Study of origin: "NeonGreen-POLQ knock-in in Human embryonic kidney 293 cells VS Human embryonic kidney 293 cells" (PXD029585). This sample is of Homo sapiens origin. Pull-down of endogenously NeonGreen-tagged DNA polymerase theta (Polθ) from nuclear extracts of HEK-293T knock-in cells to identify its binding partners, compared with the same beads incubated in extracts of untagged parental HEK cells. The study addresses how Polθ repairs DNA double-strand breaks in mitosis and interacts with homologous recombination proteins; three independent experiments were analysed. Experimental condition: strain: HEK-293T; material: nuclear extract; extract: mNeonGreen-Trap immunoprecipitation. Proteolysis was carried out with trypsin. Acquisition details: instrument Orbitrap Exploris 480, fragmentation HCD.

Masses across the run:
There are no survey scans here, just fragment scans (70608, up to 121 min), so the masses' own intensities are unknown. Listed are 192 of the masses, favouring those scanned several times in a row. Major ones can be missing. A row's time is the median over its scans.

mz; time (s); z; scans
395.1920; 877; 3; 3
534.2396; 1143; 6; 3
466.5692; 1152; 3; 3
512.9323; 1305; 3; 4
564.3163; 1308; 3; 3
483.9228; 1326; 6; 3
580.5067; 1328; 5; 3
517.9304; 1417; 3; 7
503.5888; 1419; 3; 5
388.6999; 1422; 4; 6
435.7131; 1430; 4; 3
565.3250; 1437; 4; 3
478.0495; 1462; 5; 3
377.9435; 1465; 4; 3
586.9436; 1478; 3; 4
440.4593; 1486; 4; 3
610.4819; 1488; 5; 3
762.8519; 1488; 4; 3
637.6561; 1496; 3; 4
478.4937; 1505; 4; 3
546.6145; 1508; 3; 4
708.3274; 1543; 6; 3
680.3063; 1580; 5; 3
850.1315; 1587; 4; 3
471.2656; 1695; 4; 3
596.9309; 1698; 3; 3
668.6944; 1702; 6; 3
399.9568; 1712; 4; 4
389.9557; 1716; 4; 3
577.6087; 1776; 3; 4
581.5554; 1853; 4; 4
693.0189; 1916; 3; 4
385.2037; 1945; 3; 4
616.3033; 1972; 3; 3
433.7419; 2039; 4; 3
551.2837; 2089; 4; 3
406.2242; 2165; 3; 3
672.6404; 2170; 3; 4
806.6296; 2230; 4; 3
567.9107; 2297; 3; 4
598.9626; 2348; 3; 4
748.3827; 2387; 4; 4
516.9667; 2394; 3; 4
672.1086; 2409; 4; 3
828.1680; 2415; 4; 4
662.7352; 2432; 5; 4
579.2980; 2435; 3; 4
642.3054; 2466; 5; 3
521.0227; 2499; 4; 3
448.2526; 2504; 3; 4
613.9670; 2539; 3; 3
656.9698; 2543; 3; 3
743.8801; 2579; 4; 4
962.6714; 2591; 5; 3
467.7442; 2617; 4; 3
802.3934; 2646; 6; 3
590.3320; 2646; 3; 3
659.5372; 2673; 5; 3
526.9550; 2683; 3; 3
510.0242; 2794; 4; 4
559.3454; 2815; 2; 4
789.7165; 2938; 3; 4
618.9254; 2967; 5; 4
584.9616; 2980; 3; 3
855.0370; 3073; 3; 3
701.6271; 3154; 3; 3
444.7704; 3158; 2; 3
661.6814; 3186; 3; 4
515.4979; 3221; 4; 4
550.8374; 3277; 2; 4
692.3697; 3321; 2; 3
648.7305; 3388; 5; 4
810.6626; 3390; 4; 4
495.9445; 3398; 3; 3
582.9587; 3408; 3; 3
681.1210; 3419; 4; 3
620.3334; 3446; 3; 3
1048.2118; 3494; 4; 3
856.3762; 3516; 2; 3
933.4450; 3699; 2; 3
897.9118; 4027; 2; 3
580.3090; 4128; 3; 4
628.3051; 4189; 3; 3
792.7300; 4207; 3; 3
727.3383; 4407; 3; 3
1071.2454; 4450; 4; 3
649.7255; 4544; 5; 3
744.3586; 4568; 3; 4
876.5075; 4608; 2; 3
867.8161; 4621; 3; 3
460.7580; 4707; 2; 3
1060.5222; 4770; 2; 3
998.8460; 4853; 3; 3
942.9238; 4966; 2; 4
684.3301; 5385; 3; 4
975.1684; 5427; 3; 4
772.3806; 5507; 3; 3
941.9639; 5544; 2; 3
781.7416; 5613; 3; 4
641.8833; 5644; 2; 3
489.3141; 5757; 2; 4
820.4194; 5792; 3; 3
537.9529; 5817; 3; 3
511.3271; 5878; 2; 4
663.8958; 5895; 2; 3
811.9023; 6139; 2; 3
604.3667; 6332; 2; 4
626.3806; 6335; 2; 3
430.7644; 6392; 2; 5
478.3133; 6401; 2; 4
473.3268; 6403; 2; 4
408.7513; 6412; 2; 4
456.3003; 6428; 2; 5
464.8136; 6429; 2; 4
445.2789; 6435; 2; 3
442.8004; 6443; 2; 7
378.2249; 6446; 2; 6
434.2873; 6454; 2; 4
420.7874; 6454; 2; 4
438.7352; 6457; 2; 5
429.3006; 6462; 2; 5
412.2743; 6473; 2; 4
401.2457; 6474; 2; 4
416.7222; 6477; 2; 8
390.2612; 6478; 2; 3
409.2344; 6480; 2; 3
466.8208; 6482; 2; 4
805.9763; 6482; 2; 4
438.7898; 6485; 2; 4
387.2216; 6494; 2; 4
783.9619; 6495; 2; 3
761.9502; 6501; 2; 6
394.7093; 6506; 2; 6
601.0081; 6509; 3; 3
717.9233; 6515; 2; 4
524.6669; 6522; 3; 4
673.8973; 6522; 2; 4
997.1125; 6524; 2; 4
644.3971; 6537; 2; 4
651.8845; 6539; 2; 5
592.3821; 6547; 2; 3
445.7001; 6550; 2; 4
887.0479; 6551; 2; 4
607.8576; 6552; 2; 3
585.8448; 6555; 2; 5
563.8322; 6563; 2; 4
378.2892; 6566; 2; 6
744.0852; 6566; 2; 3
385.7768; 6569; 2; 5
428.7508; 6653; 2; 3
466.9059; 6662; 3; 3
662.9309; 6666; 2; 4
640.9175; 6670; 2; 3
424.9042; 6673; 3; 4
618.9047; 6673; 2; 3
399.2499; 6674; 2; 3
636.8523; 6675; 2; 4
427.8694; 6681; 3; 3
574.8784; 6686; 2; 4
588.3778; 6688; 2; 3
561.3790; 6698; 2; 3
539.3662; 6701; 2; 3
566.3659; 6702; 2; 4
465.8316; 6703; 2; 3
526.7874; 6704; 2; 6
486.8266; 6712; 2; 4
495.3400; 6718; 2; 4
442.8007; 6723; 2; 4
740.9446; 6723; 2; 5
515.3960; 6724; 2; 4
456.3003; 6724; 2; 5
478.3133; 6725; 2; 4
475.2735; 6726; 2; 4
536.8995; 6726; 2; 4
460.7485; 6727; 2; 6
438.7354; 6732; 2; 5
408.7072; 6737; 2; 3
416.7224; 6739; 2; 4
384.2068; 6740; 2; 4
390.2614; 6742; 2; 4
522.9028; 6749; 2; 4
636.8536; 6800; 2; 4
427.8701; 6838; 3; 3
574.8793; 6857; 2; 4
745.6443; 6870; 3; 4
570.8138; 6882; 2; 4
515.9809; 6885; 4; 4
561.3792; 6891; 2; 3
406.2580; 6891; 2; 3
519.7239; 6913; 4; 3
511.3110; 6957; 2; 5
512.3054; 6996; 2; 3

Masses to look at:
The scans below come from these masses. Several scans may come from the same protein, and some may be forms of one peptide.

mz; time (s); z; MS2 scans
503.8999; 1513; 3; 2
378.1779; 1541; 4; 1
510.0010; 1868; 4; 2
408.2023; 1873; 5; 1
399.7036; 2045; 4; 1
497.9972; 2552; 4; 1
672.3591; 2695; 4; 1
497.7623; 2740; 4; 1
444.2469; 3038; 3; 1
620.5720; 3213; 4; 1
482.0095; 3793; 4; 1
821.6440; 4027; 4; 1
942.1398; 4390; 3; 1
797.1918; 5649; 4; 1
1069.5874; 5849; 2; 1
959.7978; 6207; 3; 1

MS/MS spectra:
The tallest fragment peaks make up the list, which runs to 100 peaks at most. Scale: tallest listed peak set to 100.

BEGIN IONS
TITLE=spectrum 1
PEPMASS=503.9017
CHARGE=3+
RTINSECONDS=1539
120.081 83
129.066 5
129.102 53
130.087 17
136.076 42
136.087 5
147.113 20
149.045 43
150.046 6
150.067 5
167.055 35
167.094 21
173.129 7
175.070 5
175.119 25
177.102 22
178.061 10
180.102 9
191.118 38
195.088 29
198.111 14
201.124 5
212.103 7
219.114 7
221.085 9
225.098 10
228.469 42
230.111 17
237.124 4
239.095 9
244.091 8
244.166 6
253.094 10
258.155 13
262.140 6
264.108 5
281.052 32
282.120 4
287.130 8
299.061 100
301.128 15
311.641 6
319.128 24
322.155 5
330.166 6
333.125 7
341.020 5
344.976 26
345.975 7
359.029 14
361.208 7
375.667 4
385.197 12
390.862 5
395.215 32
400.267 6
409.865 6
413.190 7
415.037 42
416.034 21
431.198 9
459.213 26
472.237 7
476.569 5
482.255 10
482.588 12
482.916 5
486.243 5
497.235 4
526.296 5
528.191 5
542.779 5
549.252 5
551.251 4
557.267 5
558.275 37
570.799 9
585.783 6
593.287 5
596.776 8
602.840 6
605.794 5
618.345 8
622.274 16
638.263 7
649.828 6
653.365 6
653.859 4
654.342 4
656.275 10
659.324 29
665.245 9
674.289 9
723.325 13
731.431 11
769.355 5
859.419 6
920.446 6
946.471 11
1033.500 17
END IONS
Peak annotations: 120.081 imm(F), 136.076 imm(Y), 175.119 y1+, 191.118 a2+, 198.111 y3-CH4SO++, 219.114 b2+, 230.111 y3++, 258.155 y2-CH4SO+, 264.108 internal GHS-H2O, 282.120 internal GHS, 311.641 y4++, 322.155 y2+, 385.197 a4+, 395.215 y3-CH4SO+, 413.190 b4+, 431.198 y11+++, 459.213 y3+, 497.235 y8-NH3++, 549.252 y9++, 558.275 y4-CH4SO+, 622.274 y4+, 656.275 b7-H2O+, 659.324 y5-CH4SO+, 674.289 b7+, 723.325 y5+, 769.355 b8-H2O+, 946.471 y8-CH4SO+, 1033.500 y9-CH4SO+
First choice: AFGHSSSLTYHM(ox)R (prob. 99%)
From: Zinc finger protein 37 homolog (ZFP37, Q9Y6Q3)

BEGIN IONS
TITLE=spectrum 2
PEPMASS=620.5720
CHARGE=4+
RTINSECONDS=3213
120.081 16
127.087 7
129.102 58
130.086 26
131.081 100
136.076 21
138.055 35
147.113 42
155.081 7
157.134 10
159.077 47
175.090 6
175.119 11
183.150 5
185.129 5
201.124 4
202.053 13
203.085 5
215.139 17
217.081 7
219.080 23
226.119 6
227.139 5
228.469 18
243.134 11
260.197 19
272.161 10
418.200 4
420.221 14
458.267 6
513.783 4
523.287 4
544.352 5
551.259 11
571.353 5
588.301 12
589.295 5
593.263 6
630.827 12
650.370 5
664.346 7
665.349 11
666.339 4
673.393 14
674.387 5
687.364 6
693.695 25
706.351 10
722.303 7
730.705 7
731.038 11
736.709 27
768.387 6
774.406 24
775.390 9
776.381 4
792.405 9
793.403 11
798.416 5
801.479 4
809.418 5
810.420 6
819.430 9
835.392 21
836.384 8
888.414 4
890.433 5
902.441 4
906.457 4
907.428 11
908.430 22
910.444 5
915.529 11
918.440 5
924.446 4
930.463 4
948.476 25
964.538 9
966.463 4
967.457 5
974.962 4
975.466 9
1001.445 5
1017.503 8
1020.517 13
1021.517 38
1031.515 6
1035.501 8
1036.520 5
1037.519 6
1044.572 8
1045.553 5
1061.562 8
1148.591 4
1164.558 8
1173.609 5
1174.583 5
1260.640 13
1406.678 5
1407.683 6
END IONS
Peak annotations: 129.102 y1-H2O+, 130.086 y1-NH3+, 131.081 a2+, 136.076 imm(Y), 147.113 y1+, 159.077 b2+, 260.197 y2+, 272.161 b3+, 458.267 y8++, 513.783 y9-H2O++, 544.352 y5+, 630.827 y11++, 673.393 y6+, 687.364 y12++, 693.695 y18+++, 736.709 y19+++, 774.406 y20+++, 801.479 y7+, 915.529 y8+, 975.466 b9-H2O+, 1031.515 y18-NH3++, 1044.572 y9+, 1173.609 y10+, 1260.640 y11+
First choice: SALESGRYELLSEENKENGIIK (prob. 99%)
From: Bromodomain adjacent to zinc finger domain protein 1A (BAZ1A, Q9NRL2)
Further peaks fit a co-eluting peptide: AM(ox)LDQLMGTSR/2 at m/z 619.80, with 175.119 y1+, 219.080 b2+, 420.221 y4+, 551.259 y5+, 664.346 y6+, 792.405 y7+, 907.428 y8+, 1020.517 y9+

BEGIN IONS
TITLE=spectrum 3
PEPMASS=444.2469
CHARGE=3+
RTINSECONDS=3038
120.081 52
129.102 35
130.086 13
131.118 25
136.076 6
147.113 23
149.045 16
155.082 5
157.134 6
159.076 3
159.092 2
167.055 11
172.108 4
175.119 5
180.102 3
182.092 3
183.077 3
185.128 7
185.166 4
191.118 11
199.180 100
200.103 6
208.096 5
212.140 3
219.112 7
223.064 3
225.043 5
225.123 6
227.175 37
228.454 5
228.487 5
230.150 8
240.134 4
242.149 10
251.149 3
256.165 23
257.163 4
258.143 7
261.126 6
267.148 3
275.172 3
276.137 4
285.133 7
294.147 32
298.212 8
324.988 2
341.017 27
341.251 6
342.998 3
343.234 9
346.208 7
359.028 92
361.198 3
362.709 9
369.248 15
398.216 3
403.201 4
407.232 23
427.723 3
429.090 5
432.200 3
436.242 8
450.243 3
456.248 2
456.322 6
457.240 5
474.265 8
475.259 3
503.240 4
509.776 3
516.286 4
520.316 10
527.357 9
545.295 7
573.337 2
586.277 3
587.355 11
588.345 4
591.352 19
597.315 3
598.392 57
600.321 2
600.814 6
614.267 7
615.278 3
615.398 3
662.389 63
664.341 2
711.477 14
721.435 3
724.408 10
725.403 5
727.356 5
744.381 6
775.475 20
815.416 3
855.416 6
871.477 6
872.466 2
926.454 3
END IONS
Peak annotations: 120.081 imm(F), 129.102 y1-H2O+, 130.086 y1-NH3+, 147.113 y1+, 225.123 b2-NH3+, 242.149 b2+, 258.143 y2-NH3+, 275.172 y2+, 346.208 y3+, 362.709 y6++, 436.242 y7++, 457.240 y4-NH3+, 474.265 y4+, 509.776 y8++, 545.295 y9++, 587.355 y5+, 600.814 y10-NH3++, 724.408 y6+, 727.356 b6-NH3+, 744.381 b6+, 871.477 y7+
First choice: LQAFFHIQAQK (prob. 99%)
From: Bromodomain adjacent to zinc finger domain protein 1A (BAZ1A, Q9NRL2)
Further peaks fit a co-eluting peptide: ILAAIIM(ox)K/2 at m/z 444.78, with 227.175 b2+, 294.147 y2+, 298.212 b3+, 369.248 b4+, 407.232 y3+, 520.316 y4+, 591.352 y5+, 662.389 y6+, 775.475 y7+

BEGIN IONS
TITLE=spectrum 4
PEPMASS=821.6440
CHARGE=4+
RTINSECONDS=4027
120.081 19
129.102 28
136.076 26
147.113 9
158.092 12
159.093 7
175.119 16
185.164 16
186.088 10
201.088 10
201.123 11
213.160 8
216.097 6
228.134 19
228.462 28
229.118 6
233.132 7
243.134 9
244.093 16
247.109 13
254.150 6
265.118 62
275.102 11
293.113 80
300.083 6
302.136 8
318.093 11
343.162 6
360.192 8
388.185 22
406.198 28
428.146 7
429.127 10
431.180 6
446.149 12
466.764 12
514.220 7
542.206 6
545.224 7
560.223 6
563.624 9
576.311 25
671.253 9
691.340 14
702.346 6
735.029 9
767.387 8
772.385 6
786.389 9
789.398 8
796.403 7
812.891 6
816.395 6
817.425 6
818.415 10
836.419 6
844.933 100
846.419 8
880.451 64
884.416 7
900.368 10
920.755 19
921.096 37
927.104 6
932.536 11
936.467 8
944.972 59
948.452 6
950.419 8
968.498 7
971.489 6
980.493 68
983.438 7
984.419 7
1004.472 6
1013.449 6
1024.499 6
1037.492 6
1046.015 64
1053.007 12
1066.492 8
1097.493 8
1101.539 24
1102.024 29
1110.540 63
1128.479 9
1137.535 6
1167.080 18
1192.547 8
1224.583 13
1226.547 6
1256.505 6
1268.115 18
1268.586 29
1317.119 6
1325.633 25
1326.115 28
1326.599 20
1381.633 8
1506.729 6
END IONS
Peak annotations: 136.076 imm(Y), 158.092 y1-NH3+, 175.119 y1+, 185.164 internal IV-CO, 201.088 internal AE, 201.123 internal DI-CO, 213.160 internal IV, 216.097 internal SQ, 228.134 internal VQ, 229.118 internal DI, 243.134 internal IE, 244.093 internal QD, 265.118 a2+, 275.102 b2-H2O+, 293.113 b2+, 300.083 internal DSD-H2O, 302.136 internal DVS, 318.093 internal DSD, 343.162 internal VQD, 388.185 b3-H2O+, 406.198 b3+, 431.180 internal DSDI, 466.764 y8++, 563.624 y15+++, 576.311 y5+, 691.340 y6+, 796.403 y14++, 836.419 y15-NH3++, 844.933 y15++, 880.451 y16++, 936.467 y17-NH3++, 944.972 y17++, 950.419 b8+, 971.489 y18-H2O++, 980.493 y18++, 1037.492 y19-NH3++, 1046.015 y19++, 1101.539 y20-H2O++, 1102.024 y20-NH3++, 1110.540 y20++, 1167.080 y21++, 1192.547 b10+, 1224.583 y22++, 1268.115 y23++, 1317.119 y24-NH3++, 1325.633 y24++
First choice: EYIVQDSDIEMAEAPSSVRDDLKDVSSQR as its M+1 isotope (prob. 99%)
From: Zinc finger and SCAN domain-containing protein 5A (ZSCAN5A, Q9BUG6)

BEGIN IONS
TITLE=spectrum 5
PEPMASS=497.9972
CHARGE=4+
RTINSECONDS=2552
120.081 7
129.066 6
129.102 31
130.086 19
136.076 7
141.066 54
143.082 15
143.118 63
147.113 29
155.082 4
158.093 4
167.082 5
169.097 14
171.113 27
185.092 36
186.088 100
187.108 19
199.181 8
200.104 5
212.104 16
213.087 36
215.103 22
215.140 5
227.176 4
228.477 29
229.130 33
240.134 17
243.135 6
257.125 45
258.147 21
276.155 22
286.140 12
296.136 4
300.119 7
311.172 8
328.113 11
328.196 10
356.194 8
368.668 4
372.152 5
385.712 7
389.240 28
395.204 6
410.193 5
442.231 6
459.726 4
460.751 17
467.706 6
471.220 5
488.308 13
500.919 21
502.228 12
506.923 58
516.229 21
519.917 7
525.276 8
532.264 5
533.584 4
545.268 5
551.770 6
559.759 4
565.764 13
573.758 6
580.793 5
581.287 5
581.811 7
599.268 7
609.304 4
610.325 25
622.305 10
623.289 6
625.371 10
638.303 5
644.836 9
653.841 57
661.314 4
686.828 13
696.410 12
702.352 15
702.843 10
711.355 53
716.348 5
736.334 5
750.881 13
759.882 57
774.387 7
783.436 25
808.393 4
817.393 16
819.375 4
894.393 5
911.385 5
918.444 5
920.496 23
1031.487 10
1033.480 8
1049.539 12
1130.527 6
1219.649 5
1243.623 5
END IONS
Peak annotations: 129.066 internal GA, 129.102 y1-H2O+, 130.086 y1-NH3+, 143.082 internal AA, 143.118 internal AV-CO, 147.113 y1+, 158.093 a3+, 171.113 internal AV, 185.092 internal DP-CO, 186.088 b3+, 187.108 internal VD-CO, 200.104 internal GAA, 213.087 internal DP, 215.103 internal VD, 215.140 internal LE-CO, 229.130 a4+, 243.135 internal LE, 257.125 b4+, 258.147 y2-H2O+, 276.155 y2+, 286.140 internal AVD, 296.136 internal HSA, 300.119 internal PDS, 328.113 internal DPD, 328.196 a5+, 356.194 b5+, 389.240 y3+, 395.204 internal SAHV, 460.751 y8++, 471.220 b6+, 488.308 y4+, 506.923 y14+++, 525.276 y9++, 545.268 y15+++, 581.811 y10++, 599.268 internal PDSGLE, 610.325 y11++, 625.371 y5+, 644.836 y12-H2O++, 653.841 y12++, 696.410 y6+, 702.352 y13-H2O++, 702.843 y13-NH3++, 711.355 y13++, 750.881 y14-H2O++, 759.882 y14++, 783.436 y7+, 808.393 y15-H2O++, 817.393 y15++, 920.496 y8+, 1049.539 y9+, 1219.649 y11+
First choice: GGAAVDPDSGLEHSAHVLEK (prob. 99%)
From: Poly [ADP-ribose] polymerase 1 (PARP1, P09874)

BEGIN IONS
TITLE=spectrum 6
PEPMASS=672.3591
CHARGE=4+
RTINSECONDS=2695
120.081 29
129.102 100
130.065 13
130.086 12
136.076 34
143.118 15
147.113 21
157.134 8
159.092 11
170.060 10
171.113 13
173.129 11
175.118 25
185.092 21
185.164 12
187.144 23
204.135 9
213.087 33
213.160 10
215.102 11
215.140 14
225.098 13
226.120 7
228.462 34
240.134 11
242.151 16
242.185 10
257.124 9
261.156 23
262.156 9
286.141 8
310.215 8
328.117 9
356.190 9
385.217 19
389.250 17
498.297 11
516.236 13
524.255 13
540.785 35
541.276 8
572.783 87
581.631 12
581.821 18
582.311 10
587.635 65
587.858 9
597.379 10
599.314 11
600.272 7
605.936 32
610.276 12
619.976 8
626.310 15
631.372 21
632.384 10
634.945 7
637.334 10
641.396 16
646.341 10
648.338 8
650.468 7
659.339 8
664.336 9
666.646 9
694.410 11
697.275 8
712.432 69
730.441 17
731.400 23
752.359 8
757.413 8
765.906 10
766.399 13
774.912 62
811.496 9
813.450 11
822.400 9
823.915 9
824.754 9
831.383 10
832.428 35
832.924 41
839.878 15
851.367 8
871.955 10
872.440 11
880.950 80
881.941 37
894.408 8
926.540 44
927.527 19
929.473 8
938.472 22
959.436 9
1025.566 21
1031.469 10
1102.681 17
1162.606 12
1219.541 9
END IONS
Peak annotations: 129.102 y1-H2O+, 130.086 y1-NH3+, 147.113 y1+, 187.144 a2+, 204.135 y2+, 215.140 b2+, 242.151 internal AAV, 257.124 internal GGAA, 261.156 y3+, 286.141 internal AVD, 310.215 b3-H2O+, 328.117 internal DPD, 389.250 y4+, 581.821 y11++, 587.635 y17+++, 631.372 y6+, 637.334 y12-H2O++, 641.396 b7+, 646.341 y12++, 712.432 b8+, 730.441 y7+, 731.400 y14++, 765.906 y15-H2O++, 766.399 y15-NH3++, 774.912 y15++, 811.496 b9+, 823.915 y16-NH3++, 824.754 y25+++, 832.428 y16++, 832.924 y16++ iso1, 871.955 y17-H2O++, 872.440 y17-NH3++, 880.950 y17++, 926.540 b10+, 929.473 y18-H2O++, 938.472 y18++, 1025.566 y10+
First choice: LTLKGGAAVDPDSGLEHSAHVLEKGGK (prob. 99%)
From: Poly [ADP-ribose] polymerase 1 (PARP1, P09874)

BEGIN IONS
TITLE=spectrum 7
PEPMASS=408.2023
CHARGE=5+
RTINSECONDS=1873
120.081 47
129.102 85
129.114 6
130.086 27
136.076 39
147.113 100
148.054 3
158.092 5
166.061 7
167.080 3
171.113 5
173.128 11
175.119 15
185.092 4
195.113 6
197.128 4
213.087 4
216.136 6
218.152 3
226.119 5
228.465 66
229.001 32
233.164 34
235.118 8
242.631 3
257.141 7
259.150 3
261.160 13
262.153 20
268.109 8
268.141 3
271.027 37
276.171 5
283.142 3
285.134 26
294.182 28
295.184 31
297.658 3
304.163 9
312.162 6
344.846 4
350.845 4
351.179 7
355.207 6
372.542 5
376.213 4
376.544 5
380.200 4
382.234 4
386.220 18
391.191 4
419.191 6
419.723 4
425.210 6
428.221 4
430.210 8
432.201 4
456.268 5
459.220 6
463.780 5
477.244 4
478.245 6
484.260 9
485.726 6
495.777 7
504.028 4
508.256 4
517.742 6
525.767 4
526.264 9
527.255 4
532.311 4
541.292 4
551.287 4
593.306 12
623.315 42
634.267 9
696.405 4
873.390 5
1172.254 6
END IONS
Peak annotations: 120.081 imm(F), 129.114 imm(R), 136.076 imm(Y), 158.092 y1-NH3+, 175.119 y1+, 257.141 a2+, 262.153 y2+, 285.134 b2+, 312.162 y5++, 350.845 y9+++, 376.213 y6++, 419.723 y7++, 425.210 y3+, 430.210 b7++, 432.201 b3+, 477.244 y8++, 485.726 b8-NH3++, 508.256 y4-H2O+, 525.767 y9++, 526.264 y4+, 623.315 y5+, 634.267 b5+
First choice: FHFSDKPQPDSKPTYSR (prob. 99%)
From: Bromodomain adjacent to zinc finger domain protein 1A (BAZ1A, Q9NRL2)

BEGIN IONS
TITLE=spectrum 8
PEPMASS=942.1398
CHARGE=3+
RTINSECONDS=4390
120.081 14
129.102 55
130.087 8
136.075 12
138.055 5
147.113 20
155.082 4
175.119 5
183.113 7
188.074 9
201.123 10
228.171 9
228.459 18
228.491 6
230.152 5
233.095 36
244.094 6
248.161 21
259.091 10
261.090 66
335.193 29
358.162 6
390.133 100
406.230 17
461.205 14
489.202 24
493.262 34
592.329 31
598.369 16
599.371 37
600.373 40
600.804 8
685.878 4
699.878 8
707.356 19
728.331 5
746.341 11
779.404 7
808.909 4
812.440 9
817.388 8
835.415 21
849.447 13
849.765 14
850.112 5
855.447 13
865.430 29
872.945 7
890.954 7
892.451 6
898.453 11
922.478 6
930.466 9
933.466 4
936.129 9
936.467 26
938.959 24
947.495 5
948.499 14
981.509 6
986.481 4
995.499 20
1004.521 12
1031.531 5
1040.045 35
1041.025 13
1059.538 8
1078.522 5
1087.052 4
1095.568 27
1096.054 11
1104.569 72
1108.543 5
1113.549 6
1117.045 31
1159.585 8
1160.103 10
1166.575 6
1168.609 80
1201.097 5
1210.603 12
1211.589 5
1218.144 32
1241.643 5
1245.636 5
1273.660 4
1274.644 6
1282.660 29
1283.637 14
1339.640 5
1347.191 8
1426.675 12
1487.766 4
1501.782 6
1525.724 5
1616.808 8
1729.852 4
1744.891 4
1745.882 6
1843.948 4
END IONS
Peak annotations: 120.081 imm(F), 129.102 y1-H2O+, 130.087 y1-NH3+, 147.113 y1+, 228.171 internal VK, 230.152 y2-H2O+, 233.095 a2+, 244.094 internal QD, 248.161 y2+, 259.091 internal EE, 261.090 b2+, 335.193 y3+, 358.162 internal EEV, 390.133 b3+, 406.230 y4+, 461.205 a4+, 489.202 b4+, 493.262 y5+, 592.329 y6+, 600.804 b10++, 699.878 b12++, 707.356 y7+, 728.331 b6-H2O+, 746.341 b6+, 817.388 b7+, 835.415 y8+, 855.447 y23+++, 865.430 b15++, 890.954 y16++, 898.453 y24+++, 936.129 prec-H2O+++, 936.467 prec-NH3+++, 938.959 b16++, 947.495 y17++, 948.499 y9+, 995.499 b17++, 1004.521 y18++, 1031.531 y19-NH3++, 1040.045 y19++, 1059.538 b18++, 1095.568 y10+, 1096.054 y20-NH3++, 1104.569 y20++, 1108.543 b19-NH3++, 1117.045 b19++, 1160.103 y21-NH3++, 1166.575 b20++, 1168.609 y21++, 1201.097 b21-H2O++, 1210.603 y11+, 1218.144 y22++, 1273.660 y23-H2O++, 1282.660 y23++, 1339.640 y12+, 1347.191 y24++, 1426.675 y13+, 1525.724 y14+, 1729.852 b15+
First choice: MEEVKEANIRVVSEDFLQDVSASTK (prob. 99%)
From: Poly [ADP-ribose] polymerase 1 (PARP1, P09874)

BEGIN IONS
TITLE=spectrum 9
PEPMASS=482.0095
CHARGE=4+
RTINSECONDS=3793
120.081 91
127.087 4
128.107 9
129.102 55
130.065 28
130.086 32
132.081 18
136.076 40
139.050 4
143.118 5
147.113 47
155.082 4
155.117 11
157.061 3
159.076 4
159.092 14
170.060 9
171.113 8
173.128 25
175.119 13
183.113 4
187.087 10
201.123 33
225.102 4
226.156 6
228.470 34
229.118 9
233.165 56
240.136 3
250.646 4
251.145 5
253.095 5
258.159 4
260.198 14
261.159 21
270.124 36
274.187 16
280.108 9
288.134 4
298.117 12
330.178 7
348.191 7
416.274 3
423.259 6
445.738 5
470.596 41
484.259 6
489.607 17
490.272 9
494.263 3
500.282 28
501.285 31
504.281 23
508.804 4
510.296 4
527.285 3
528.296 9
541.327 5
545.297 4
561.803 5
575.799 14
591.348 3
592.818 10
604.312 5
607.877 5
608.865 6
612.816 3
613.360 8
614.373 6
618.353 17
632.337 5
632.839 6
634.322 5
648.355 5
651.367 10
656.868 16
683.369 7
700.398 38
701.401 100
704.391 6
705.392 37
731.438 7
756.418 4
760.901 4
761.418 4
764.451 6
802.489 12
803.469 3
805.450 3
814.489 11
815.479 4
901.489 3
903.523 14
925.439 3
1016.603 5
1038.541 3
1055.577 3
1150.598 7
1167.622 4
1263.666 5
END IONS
Peak annotations: 120.081 imm(F), 129.102 y1-H2O+, 130.086 y1-NH3+, 136.076 imm(Y), 147.113 y1+, 159.092 imm(W), 260.198 y2+, 288.134 a2+, 298.117 b2-H2O+, 423.259 y3+, 470.596 y11+++, 484.259 internal WVTP, 504.281 y12+++, 510.296 y4+, 528.296 y8++, 592.818 y9++, 648.355 y10-NH3++, 656.868 y10++, 705.392 y11++, 805.450 y13++, 1055.577 y8+
First choice: EWVTPKEFREISYLK (prob. 99%)
From: Poly [ADP-ribose] polymerase 1 (PARP1, P09874)

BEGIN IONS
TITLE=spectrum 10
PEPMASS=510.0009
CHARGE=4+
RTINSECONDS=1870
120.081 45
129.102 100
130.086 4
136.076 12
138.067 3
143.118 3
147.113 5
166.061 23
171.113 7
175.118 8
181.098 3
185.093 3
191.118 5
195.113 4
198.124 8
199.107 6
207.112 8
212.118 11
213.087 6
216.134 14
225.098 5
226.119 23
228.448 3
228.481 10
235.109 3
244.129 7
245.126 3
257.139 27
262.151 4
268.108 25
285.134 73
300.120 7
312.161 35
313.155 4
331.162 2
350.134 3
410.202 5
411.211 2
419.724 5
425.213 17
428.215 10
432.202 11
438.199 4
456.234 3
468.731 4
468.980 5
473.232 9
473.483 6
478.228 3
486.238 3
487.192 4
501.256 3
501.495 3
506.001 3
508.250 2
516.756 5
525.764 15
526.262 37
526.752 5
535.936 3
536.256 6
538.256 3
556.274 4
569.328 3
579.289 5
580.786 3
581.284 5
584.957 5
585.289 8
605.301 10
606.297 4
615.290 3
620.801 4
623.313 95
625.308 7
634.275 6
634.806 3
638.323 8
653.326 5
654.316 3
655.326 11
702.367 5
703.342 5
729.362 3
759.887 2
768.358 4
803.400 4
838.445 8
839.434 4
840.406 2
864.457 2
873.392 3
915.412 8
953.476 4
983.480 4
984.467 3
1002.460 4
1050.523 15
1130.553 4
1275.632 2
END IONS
Same neutral mass as scan 7, at another charge and at about the same time. The peaks in common include that scan's y1+, y2+, y3+, y4+, y5+, y5++, y7++ and y9++.
Peak annotations: 120.081 imm(F), 136.076 imm(Y), 171.113 internal PT-CO, 175.118 y1+, 181.098 internal PT-H2O, 185.093 internal PD-CO, 198.124 internal PQ-CO, 199.107 internal PT, 207.112 internal FS-CO, 213.087 internal PD, 216.134 internal SK, 226.119 internal PQ, 235.109 internal FS, 244.129 internal DK, 245.126 y2-NH3+, 257.139 a2+, 262.151 y2+, 285.134 b2+, 300.120 internal PDS, 312.161 y5++, 331.162 internal SDK, 350.134 internal FSD, 411.211 y7-NH3++, 419.724 y7++, 425.213 y3+, 428.215 internal SDKP, 432.202 b3+, 438.199 internal PQPD, 468.731 y8-NH3++, 473.232 y16++++, 473.483 y16++++ iso1, 478.228 internal FSDK, 487.192 internal HFSD, 508.250 y4-H2O+, 516.756 y9-H2O++, 525.764 y9++, 526.262 y4+, 535.936 y14+++, 580.786 y10-H2O++, 581.284 y10-NH3++, 584.957 y15+++, 585.289 y15+++ iso1, 605.301 y5-H2O+, 623.313 y5+, 638.323 y11++, 653.326 internal PQPDSK, 702.367 y12++, 759.887 y13++, 803.400 y14++, 838.445 y7+, 953.476 y8+, 1050.523 y9+, 1275.632 y11+
First choice: FHFSDKPQPDSKPTYSR (prob. 99%)
From: Bromodomain adjacent to zinc finger domain protein 1A (BAZ1A, Q9NRL2)

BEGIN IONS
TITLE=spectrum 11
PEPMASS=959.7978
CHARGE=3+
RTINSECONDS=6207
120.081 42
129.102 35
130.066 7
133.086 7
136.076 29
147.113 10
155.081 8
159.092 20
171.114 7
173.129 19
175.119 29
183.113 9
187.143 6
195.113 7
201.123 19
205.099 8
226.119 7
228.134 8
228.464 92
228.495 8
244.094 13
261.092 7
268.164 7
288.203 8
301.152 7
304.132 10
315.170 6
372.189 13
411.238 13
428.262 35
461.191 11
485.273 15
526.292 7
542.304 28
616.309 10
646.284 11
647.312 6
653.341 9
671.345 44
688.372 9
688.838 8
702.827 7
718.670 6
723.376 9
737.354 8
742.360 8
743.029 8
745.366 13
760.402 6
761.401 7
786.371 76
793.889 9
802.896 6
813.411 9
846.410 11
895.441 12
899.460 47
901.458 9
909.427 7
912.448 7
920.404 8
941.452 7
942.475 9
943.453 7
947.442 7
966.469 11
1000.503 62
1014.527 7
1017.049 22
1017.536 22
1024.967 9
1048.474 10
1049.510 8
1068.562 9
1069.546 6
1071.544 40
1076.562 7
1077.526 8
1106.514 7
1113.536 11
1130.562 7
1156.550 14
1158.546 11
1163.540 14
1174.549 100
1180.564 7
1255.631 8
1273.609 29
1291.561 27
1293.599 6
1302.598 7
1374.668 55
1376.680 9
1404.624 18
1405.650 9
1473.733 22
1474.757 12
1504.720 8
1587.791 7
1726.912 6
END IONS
Peak annotations: 155.081 internal PG, 173.129 internal VT-CO, 175.119 y1+, 183.113 internal VT-H2O, 201.123 internal VT, 244.094 internal DQ, 261.092 internal ME, 301.152 b3+, 304.132 internal TMA, 372.189 b4+, 411.238 y4-NH3+, 428.262 y4+, 485.273 b5+, 542.304 y5+, 616.309 b6+, 646.284 b12++, 653.341 y6-H2O+, 671.345 y6+, 702.827 b13++, 745.366 b7+, 786.371 y7+, 793.889 b15-H2O++, 802.896 b15++, 846.410 b8+, 899.460 y8+, 942.475 y18-NH3++, 1000.503 y9+, 1048.474 b10+, 1071.544 y10+, 1156.550 y11-H2O+, 1174.549 y11+, 1255.631 y12-H2O+, 1273.609 y12+, 1291.561 b12+, 1293.599 b25-H2O++, 1302.598 b25++, 1374.668 y13+, 1404.624 b13+, 1473.733 y14+
First choice: GKDAIMETMADQIVTVCATLDENPGVR (prob. 99%)
From: Syntaxin-binding protein 3 (STXBP3, O00186)

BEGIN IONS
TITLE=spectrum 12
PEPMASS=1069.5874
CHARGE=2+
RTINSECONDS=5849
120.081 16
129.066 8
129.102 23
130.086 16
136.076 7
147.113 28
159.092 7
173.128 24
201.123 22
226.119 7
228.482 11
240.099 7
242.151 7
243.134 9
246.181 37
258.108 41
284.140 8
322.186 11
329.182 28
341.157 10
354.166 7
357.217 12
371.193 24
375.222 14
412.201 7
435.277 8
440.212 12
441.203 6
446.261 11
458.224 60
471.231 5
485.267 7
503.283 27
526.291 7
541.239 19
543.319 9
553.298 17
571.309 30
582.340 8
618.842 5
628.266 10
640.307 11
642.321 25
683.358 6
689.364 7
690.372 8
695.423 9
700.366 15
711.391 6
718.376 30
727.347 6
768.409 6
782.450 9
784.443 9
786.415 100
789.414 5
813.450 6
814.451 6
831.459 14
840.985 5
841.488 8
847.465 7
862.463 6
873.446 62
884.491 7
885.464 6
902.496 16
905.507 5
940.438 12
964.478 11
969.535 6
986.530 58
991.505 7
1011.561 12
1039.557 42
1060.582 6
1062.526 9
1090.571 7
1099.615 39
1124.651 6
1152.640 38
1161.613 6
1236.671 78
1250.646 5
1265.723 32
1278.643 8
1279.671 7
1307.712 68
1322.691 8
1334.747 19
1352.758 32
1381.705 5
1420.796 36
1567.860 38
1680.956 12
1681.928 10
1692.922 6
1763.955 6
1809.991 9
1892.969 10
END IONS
Peak annotations: 120.081 imm(F), 129.066 internal GA, 129.102 y1-H2O+, 130.086 y1-NH3+, 147.113 y1+, 159.092 imm(W), 173.128 a2+, 201.123 b2+, 240.099 internal QE-H2O, 242.151 internal LQ, 243.134 internal EL, 246.181 y2+, 258.108 internal QE, 284.140 internal PW, 322.186 internal LAH, 329.182 b3+, 357.217 y3-H2O+, 371.193 internal LQE, 375.222 y3+, 412.201 internal PWGA, 440.212 b4-H2O+, 441.203 b4-NH3+, 446.261 y4+, 458.224 b4+, 485.267 y5-H2O+, 503.283 y5+, 541.239 internal PWGAE, 553.298 b5-H2O+, 571.309 b5+, 618.842 y11++, 640.307 internal PWGAEV, 689.364 y6+, 700.366 b6-H2O+, 718.376 b6+, 768.409 y7-H2O+, 784.443 y14++, 786.415 y7+, 813.450 b7-H2O+, 814.451 b7-H2O+ iso1, 831.459 b7+, 840.985 y15++, 841.488 y15++ iso1, 873.446 y8+, 884.491 b8-H2O+, 885.464 b8-NH3+, 902.496 b8+, 905.507 y16++, 969.535 y17++, 986.530 y9+, 1011.561 a9+, 1039.557 b9+, 1060.582 prec-H2O++, 1099.615 y10+, 1124.651 a10+, 1152.640 b10+, 1236.671 y11+, 1265.723 b11+, 1307.712 y12+, 1334.747 b12-H2O+, 1352.758 b12+, 1420.796 y13+, 1567.860 y14+, 1680.956 y15+, 1692.922 b15+, 1763.955 b16+, 1809.991 y16+, 1892.969 b17+
First choice: SLQELFLAHILSPWGAEVK (prob. 99%)
From: Poly [ADP-ribose] polymerase 1 (PARP1, P09874)

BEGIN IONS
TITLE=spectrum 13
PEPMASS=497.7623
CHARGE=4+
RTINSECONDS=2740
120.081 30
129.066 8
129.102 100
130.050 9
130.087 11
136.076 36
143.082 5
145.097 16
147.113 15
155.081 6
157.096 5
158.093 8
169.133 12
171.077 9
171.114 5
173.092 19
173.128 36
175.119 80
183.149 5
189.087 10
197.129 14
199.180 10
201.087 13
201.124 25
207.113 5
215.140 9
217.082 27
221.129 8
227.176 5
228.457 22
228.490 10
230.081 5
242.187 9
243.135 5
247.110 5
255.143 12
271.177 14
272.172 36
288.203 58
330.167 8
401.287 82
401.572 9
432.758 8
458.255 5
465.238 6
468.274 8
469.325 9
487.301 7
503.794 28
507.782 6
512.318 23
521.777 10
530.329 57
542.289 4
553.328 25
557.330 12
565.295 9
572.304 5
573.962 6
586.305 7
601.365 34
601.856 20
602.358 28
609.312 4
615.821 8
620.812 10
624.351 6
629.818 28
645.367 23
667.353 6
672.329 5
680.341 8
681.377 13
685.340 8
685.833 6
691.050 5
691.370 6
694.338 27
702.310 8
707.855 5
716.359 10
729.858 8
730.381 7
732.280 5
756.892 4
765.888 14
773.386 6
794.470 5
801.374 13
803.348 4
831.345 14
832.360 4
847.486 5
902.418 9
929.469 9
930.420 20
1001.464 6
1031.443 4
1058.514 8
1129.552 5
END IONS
Peak annotations: 158.093 y1-NH3+, 175.119 y1+, 189.087 a2+, 217.082 b2+, 271.177 y2-NH3+, 288.203 y2+, 330.167 b3+, 401.287 y3+, 458.255 b4+, 465.238 y8-NH3++, 512.318 y4-H2O+, 521.777 b9++, 530.329 y4+, 557.330 b5+, 565.295 b10++, 601.365 y5+, 609.312 y10++, 620.812 b11-H2O++, 629.818 b11++, 685.340 b12-H2O++, 685.833 b12-NH3++, 694.338 b12++, 716.359 y12++, 729.858 b13++, 756.892 y13-H2O++, 765.888 y13++
First choice: TDIKVVDRDSEEAEIIR (prob. 99%)
From: Poly [ADP-ribose] polymerase 1 (PARP1, P09874)

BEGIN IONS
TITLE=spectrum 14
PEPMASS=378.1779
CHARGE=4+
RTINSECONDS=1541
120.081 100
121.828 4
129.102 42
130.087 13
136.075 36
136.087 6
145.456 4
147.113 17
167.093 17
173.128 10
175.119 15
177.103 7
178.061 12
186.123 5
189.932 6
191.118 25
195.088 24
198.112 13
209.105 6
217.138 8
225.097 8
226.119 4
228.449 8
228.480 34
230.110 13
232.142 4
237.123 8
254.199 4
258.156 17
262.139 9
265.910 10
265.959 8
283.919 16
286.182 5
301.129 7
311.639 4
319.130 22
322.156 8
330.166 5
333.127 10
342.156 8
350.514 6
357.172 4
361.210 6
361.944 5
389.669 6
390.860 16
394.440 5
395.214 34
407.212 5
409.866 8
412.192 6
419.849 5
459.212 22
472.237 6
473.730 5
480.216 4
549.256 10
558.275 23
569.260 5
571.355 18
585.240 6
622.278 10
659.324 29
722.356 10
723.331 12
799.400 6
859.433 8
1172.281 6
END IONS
Same neutral mass as scan 1, in a different charge state and at about the same time. Shared peaks include scan 1's y1+, y2+, y3+, y3++, y4+, y4++, y5+ and y9++.
Peak annotations: 120.081 imm(F), 136.075 imm(Y), 175.119 y1+, 191.118 a2+, 198.112 y3-CH4SO++, 230.110 y3++, 258.156 y2-CH4SO+, 311.639 y4++, 322.156 y2+, 342.156 internal FGH, 395.214 y3-CH4SO+, 412.192 y10+++, 459.212 y3+, 480.216 y12+++, 549.256 y9++, 558.275 y4-CH4SO+, 622.278 y4+, 659.324 y5-CH4SO+, 723.331 y5+
First choice: AFGHSSSLTYHM(ox)R (prob. 99%)
From: Zinc finger protein 37 homolog (ZFP37, Q9Y6Q3)

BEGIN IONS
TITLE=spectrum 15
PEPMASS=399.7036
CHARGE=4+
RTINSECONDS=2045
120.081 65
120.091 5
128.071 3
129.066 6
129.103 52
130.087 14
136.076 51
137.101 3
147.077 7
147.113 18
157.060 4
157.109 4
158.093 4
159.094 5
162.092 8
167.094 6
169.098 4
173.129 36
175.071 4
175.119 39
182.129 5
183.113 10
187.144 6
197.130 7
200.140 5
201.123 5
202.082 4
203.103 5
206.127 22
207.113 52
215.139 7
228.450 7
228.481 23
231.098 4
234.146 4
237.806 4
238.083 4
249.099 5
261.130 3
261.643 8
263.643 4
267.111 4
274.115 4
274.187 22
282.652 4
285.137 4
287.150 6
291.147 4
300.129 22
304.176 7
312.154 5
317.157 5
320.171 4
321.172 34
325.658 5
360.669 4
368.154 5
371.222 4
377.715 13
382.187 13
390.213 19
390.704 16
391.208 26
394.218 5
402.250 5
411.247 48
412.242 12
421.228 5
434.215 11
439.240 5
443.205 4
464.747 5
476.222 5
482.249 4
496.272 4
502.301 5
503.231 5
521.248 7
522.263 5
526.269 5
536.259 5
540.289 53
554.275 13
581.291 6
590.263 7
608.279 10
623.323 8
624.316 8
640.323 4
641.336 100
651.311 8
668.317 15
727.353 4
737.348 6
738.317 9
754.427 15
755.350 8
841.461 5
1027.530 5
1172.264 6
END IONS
Peak annotations: 120.081 imm(F), 136.076 imm(Y), 147.077 internal SS-CO, 157.060 internal SS-H2O, 157.109 y1-H2O+, 158.093 y1-NH3+, 173.129 internal SL-CO, 175.071 internal SS, 175.119 y1+, 183.113 internal SL-H2O, 187.144 internal LT-CO, 197.130 internal LT-H2O, 201.123 internal SL, 202.082 internal NS, 203.103 internal TE-CO, 206.127 y3++, 207.113 a2+, 215.139 internal LT, 231.098 internal TE, 249.099 internal EH-H2O, 261.643 y4-H2O++, 267.111 internal EH, 274.187 y2+, 304.176 internal FR, 320.171 internal RY, 321.172 y5++, 325.658 b5-H2O++, 368.154 internal TEH, 377.715 y6++, 391.208 b3+, 394.218 y3-NH3+, 411.247 y3+, 421.228 y7++, 434.215 internal RYN, 464.747 y8++, 521.248 internal RYNS, 536.259 b4-H2O+, 540.289 y4+, 554.275 b4+, 623.323 y5-H2O+, 624.316 y5-NH3+, 640.323 a5+, 641.336 y5+, 668.317 b5+, 727.353 a6+, 737.348 b6-H2O+, 738.317 b6-NH3+, 754.427 y6+, 755.350 b6+, 841.461 y7+
First choice: SFRYNSSLTEHVR (prob. 99%)
From: Zinc finger protein 37 homolog (ZFP37, Q9Y6Q3)

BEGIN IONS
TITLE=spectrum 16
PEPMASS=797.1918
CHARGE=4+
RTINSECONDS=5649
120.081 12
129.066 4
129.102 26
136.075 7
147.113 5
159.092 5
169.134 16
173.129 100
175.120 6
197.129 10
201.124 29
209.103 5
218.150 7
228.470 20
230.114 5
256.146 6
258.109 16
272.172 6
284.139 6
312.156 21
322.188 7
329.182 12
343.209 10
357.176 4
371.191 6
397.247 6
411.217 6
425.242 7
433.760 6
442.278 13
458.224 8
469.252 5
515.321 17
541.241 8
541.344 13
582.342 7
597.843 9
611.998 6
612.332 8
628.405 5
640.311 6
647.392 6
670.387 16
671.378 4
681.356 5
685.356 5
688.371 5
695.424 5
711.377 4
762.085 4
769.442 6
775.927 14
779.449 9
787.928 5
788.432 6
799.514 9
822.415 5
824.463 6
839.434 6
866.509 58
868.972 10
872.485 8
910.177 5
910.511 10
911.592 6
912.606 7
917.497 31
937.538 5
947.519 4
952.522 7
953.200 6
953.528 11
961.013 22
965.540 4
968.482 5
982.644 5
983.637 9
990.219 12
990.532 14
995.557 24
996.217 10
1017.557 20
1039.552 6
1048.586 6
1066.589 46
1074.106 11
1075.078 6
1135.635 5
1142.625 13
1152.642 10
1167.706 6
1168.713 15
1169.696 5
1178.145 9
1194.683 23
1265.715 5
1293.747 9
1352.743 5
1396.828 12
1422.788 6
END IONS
Against scan 12, this peptide measures about 1047.58 Da heavier. The peaks in common include scan 12's b2+, b3+, b4+, b9+, b10+, b11+ and b12+. Shifted by that mass, divided by the ion's charge: that scan's y1+ to 1194.683 (y11+ here), y2+ to 1293.747 (y12+ here), y3+ to 1422.788 (y13+ here), y11++ to 1142.625 (y21++ here).
Peak annotations: 120.081 imm(F), 129.066 internal GA, 159.092 imm(W), 173.129 a2+, 175.120 y1+, 201.124 b2+, 209.103 internal AH, 230.114 internal QE-CO, 256.146 internal PW-CO, 258.109 internal QE, 272.172 y2+, 284.139 internal PW, 312.156 b3-NH3+, 322.188 internal LAH, 329.182 b3+, 343.209 y3+, 357.176 internal GAEV, 371.191 internal LQE, 425.242 y8-NH3++, 433.760 y8++, 442.278 y4+, 458.224 b4+, 469.252 internal FLAH, 541.241 internal PWGAE, 541.344 y5+, 597.843 y11++, 611.998 y17+++, 612.332 y17+++ iso1, 640.311 internal PWGAEV, 670.387 y6+, 762.085 y21+++, 775.927 y15++, 866.509 y8+, 868.972 y16++, 872.485 y24+++, 910.177 y25+++, 910.511 y25+++ iso1, 917.497 y17++, 953.200 y26+++, 953.528 y26+++ iso1, 961.013 y18++, 995.557 y9+, 1017.557 y19++, 1039.552 b9+, 1048.586 y10-H2O+, 1066.589 y10+, 1074.106 y20++, 1142.625 y21++, 1152.642 b10+, 1178.145 y22++, 1194.683 y11+, 1265.715 b11+, 1293.747 y12+, 1352.743 b12+, 1422.788 y13+
First choice: SLQELFLAHILSPWGAEVKAEPVEVVAPR (prob. 99%)
From: Poly [ADP-ribose] polymerase 1 (PARP1, P09874)
Further peaks fit a co-eluting peptide: PVDLGQALGLLPSLAK/2 at m/z 796.48, with 147.113 y1+, 197.129 b2+, 218.150 y2+, 515.321 y5+, 628.405 y6+, 681.356 b7+, 911.592 y9+, 1167.706 y12+

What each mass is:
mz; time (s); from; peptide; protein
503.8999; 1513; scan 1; AFGHSSSLTYHM(ox)R; ZFP37
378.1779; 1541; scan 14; AFGHSSSLTYHM(ox)R; ZFP37
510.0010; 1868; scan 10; FHFSDKPQPDSKPTYSR; BAZ1A
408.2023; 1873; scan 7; FHFSDKPQPDSKPTYSR; BAZ1A
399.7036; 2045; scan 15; SFRYNSSLTEHVR; ZFP37
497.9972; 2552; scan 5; GGAAVDPDSGLEHSAHVLEK; PARP1
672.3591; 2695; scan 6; LTLKGGAAVDPDSGLEHSAHVLEKGGK; PARP1
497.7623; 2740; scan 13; TDIKVVDRDSEEAEIIR; PARP1
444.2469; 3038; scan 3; LQAFFHIQAQK; BAZ1A
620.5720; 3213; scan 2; SALESGRYELLSEENKENGIIK; BAZ1A
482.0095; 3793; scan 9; EWVTPKEFREISYLK; PARP1
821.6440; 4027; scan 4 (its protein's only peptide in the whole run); EYIVQDSDIEMAEAPSSVRDDLKDVSSQR as its M+1 isotope; ZSCAN5A (rests on one peptide)
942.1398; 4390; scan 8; MEEVKEANIRVVSEDFLQDVSASTK; PARP1
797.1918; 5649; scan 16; SLQELFLAHILSPWGAEVKAEPVEVVAPR; PARP1
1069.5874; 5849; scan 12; SLQELFLAHILSPWGAEVK; PARP1
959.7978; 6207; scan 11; GKDAIMETMADQIVTVCATLDENPGVR; STXBP3

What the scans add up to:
- Scans 1, 14 and 15: 2 peptides of Zinc finger protein 37 homolog (ZFP37, Q9Y6Q3). These scans cover residues 413-425 and 497-509 of its 630 residues.
- Scans 2, 3, 7 and 10: 3 peptides of Bromodomain adjacent to zinc finger domain protein 1A (BAZ1A, Q9NRL2). These scans cover residues 941-957, 1008-1029 and 1522-1532 of its 1556 residues.
- Scans 5, 6, 8, 9, 12, 13 and 16: 7 peptides of Poly [ADP-ribose] polymerase 1 (PARP1, P09874). These scans cover residues 332-346, 443-496, 525-551 and 799-815 of its 1014 residues.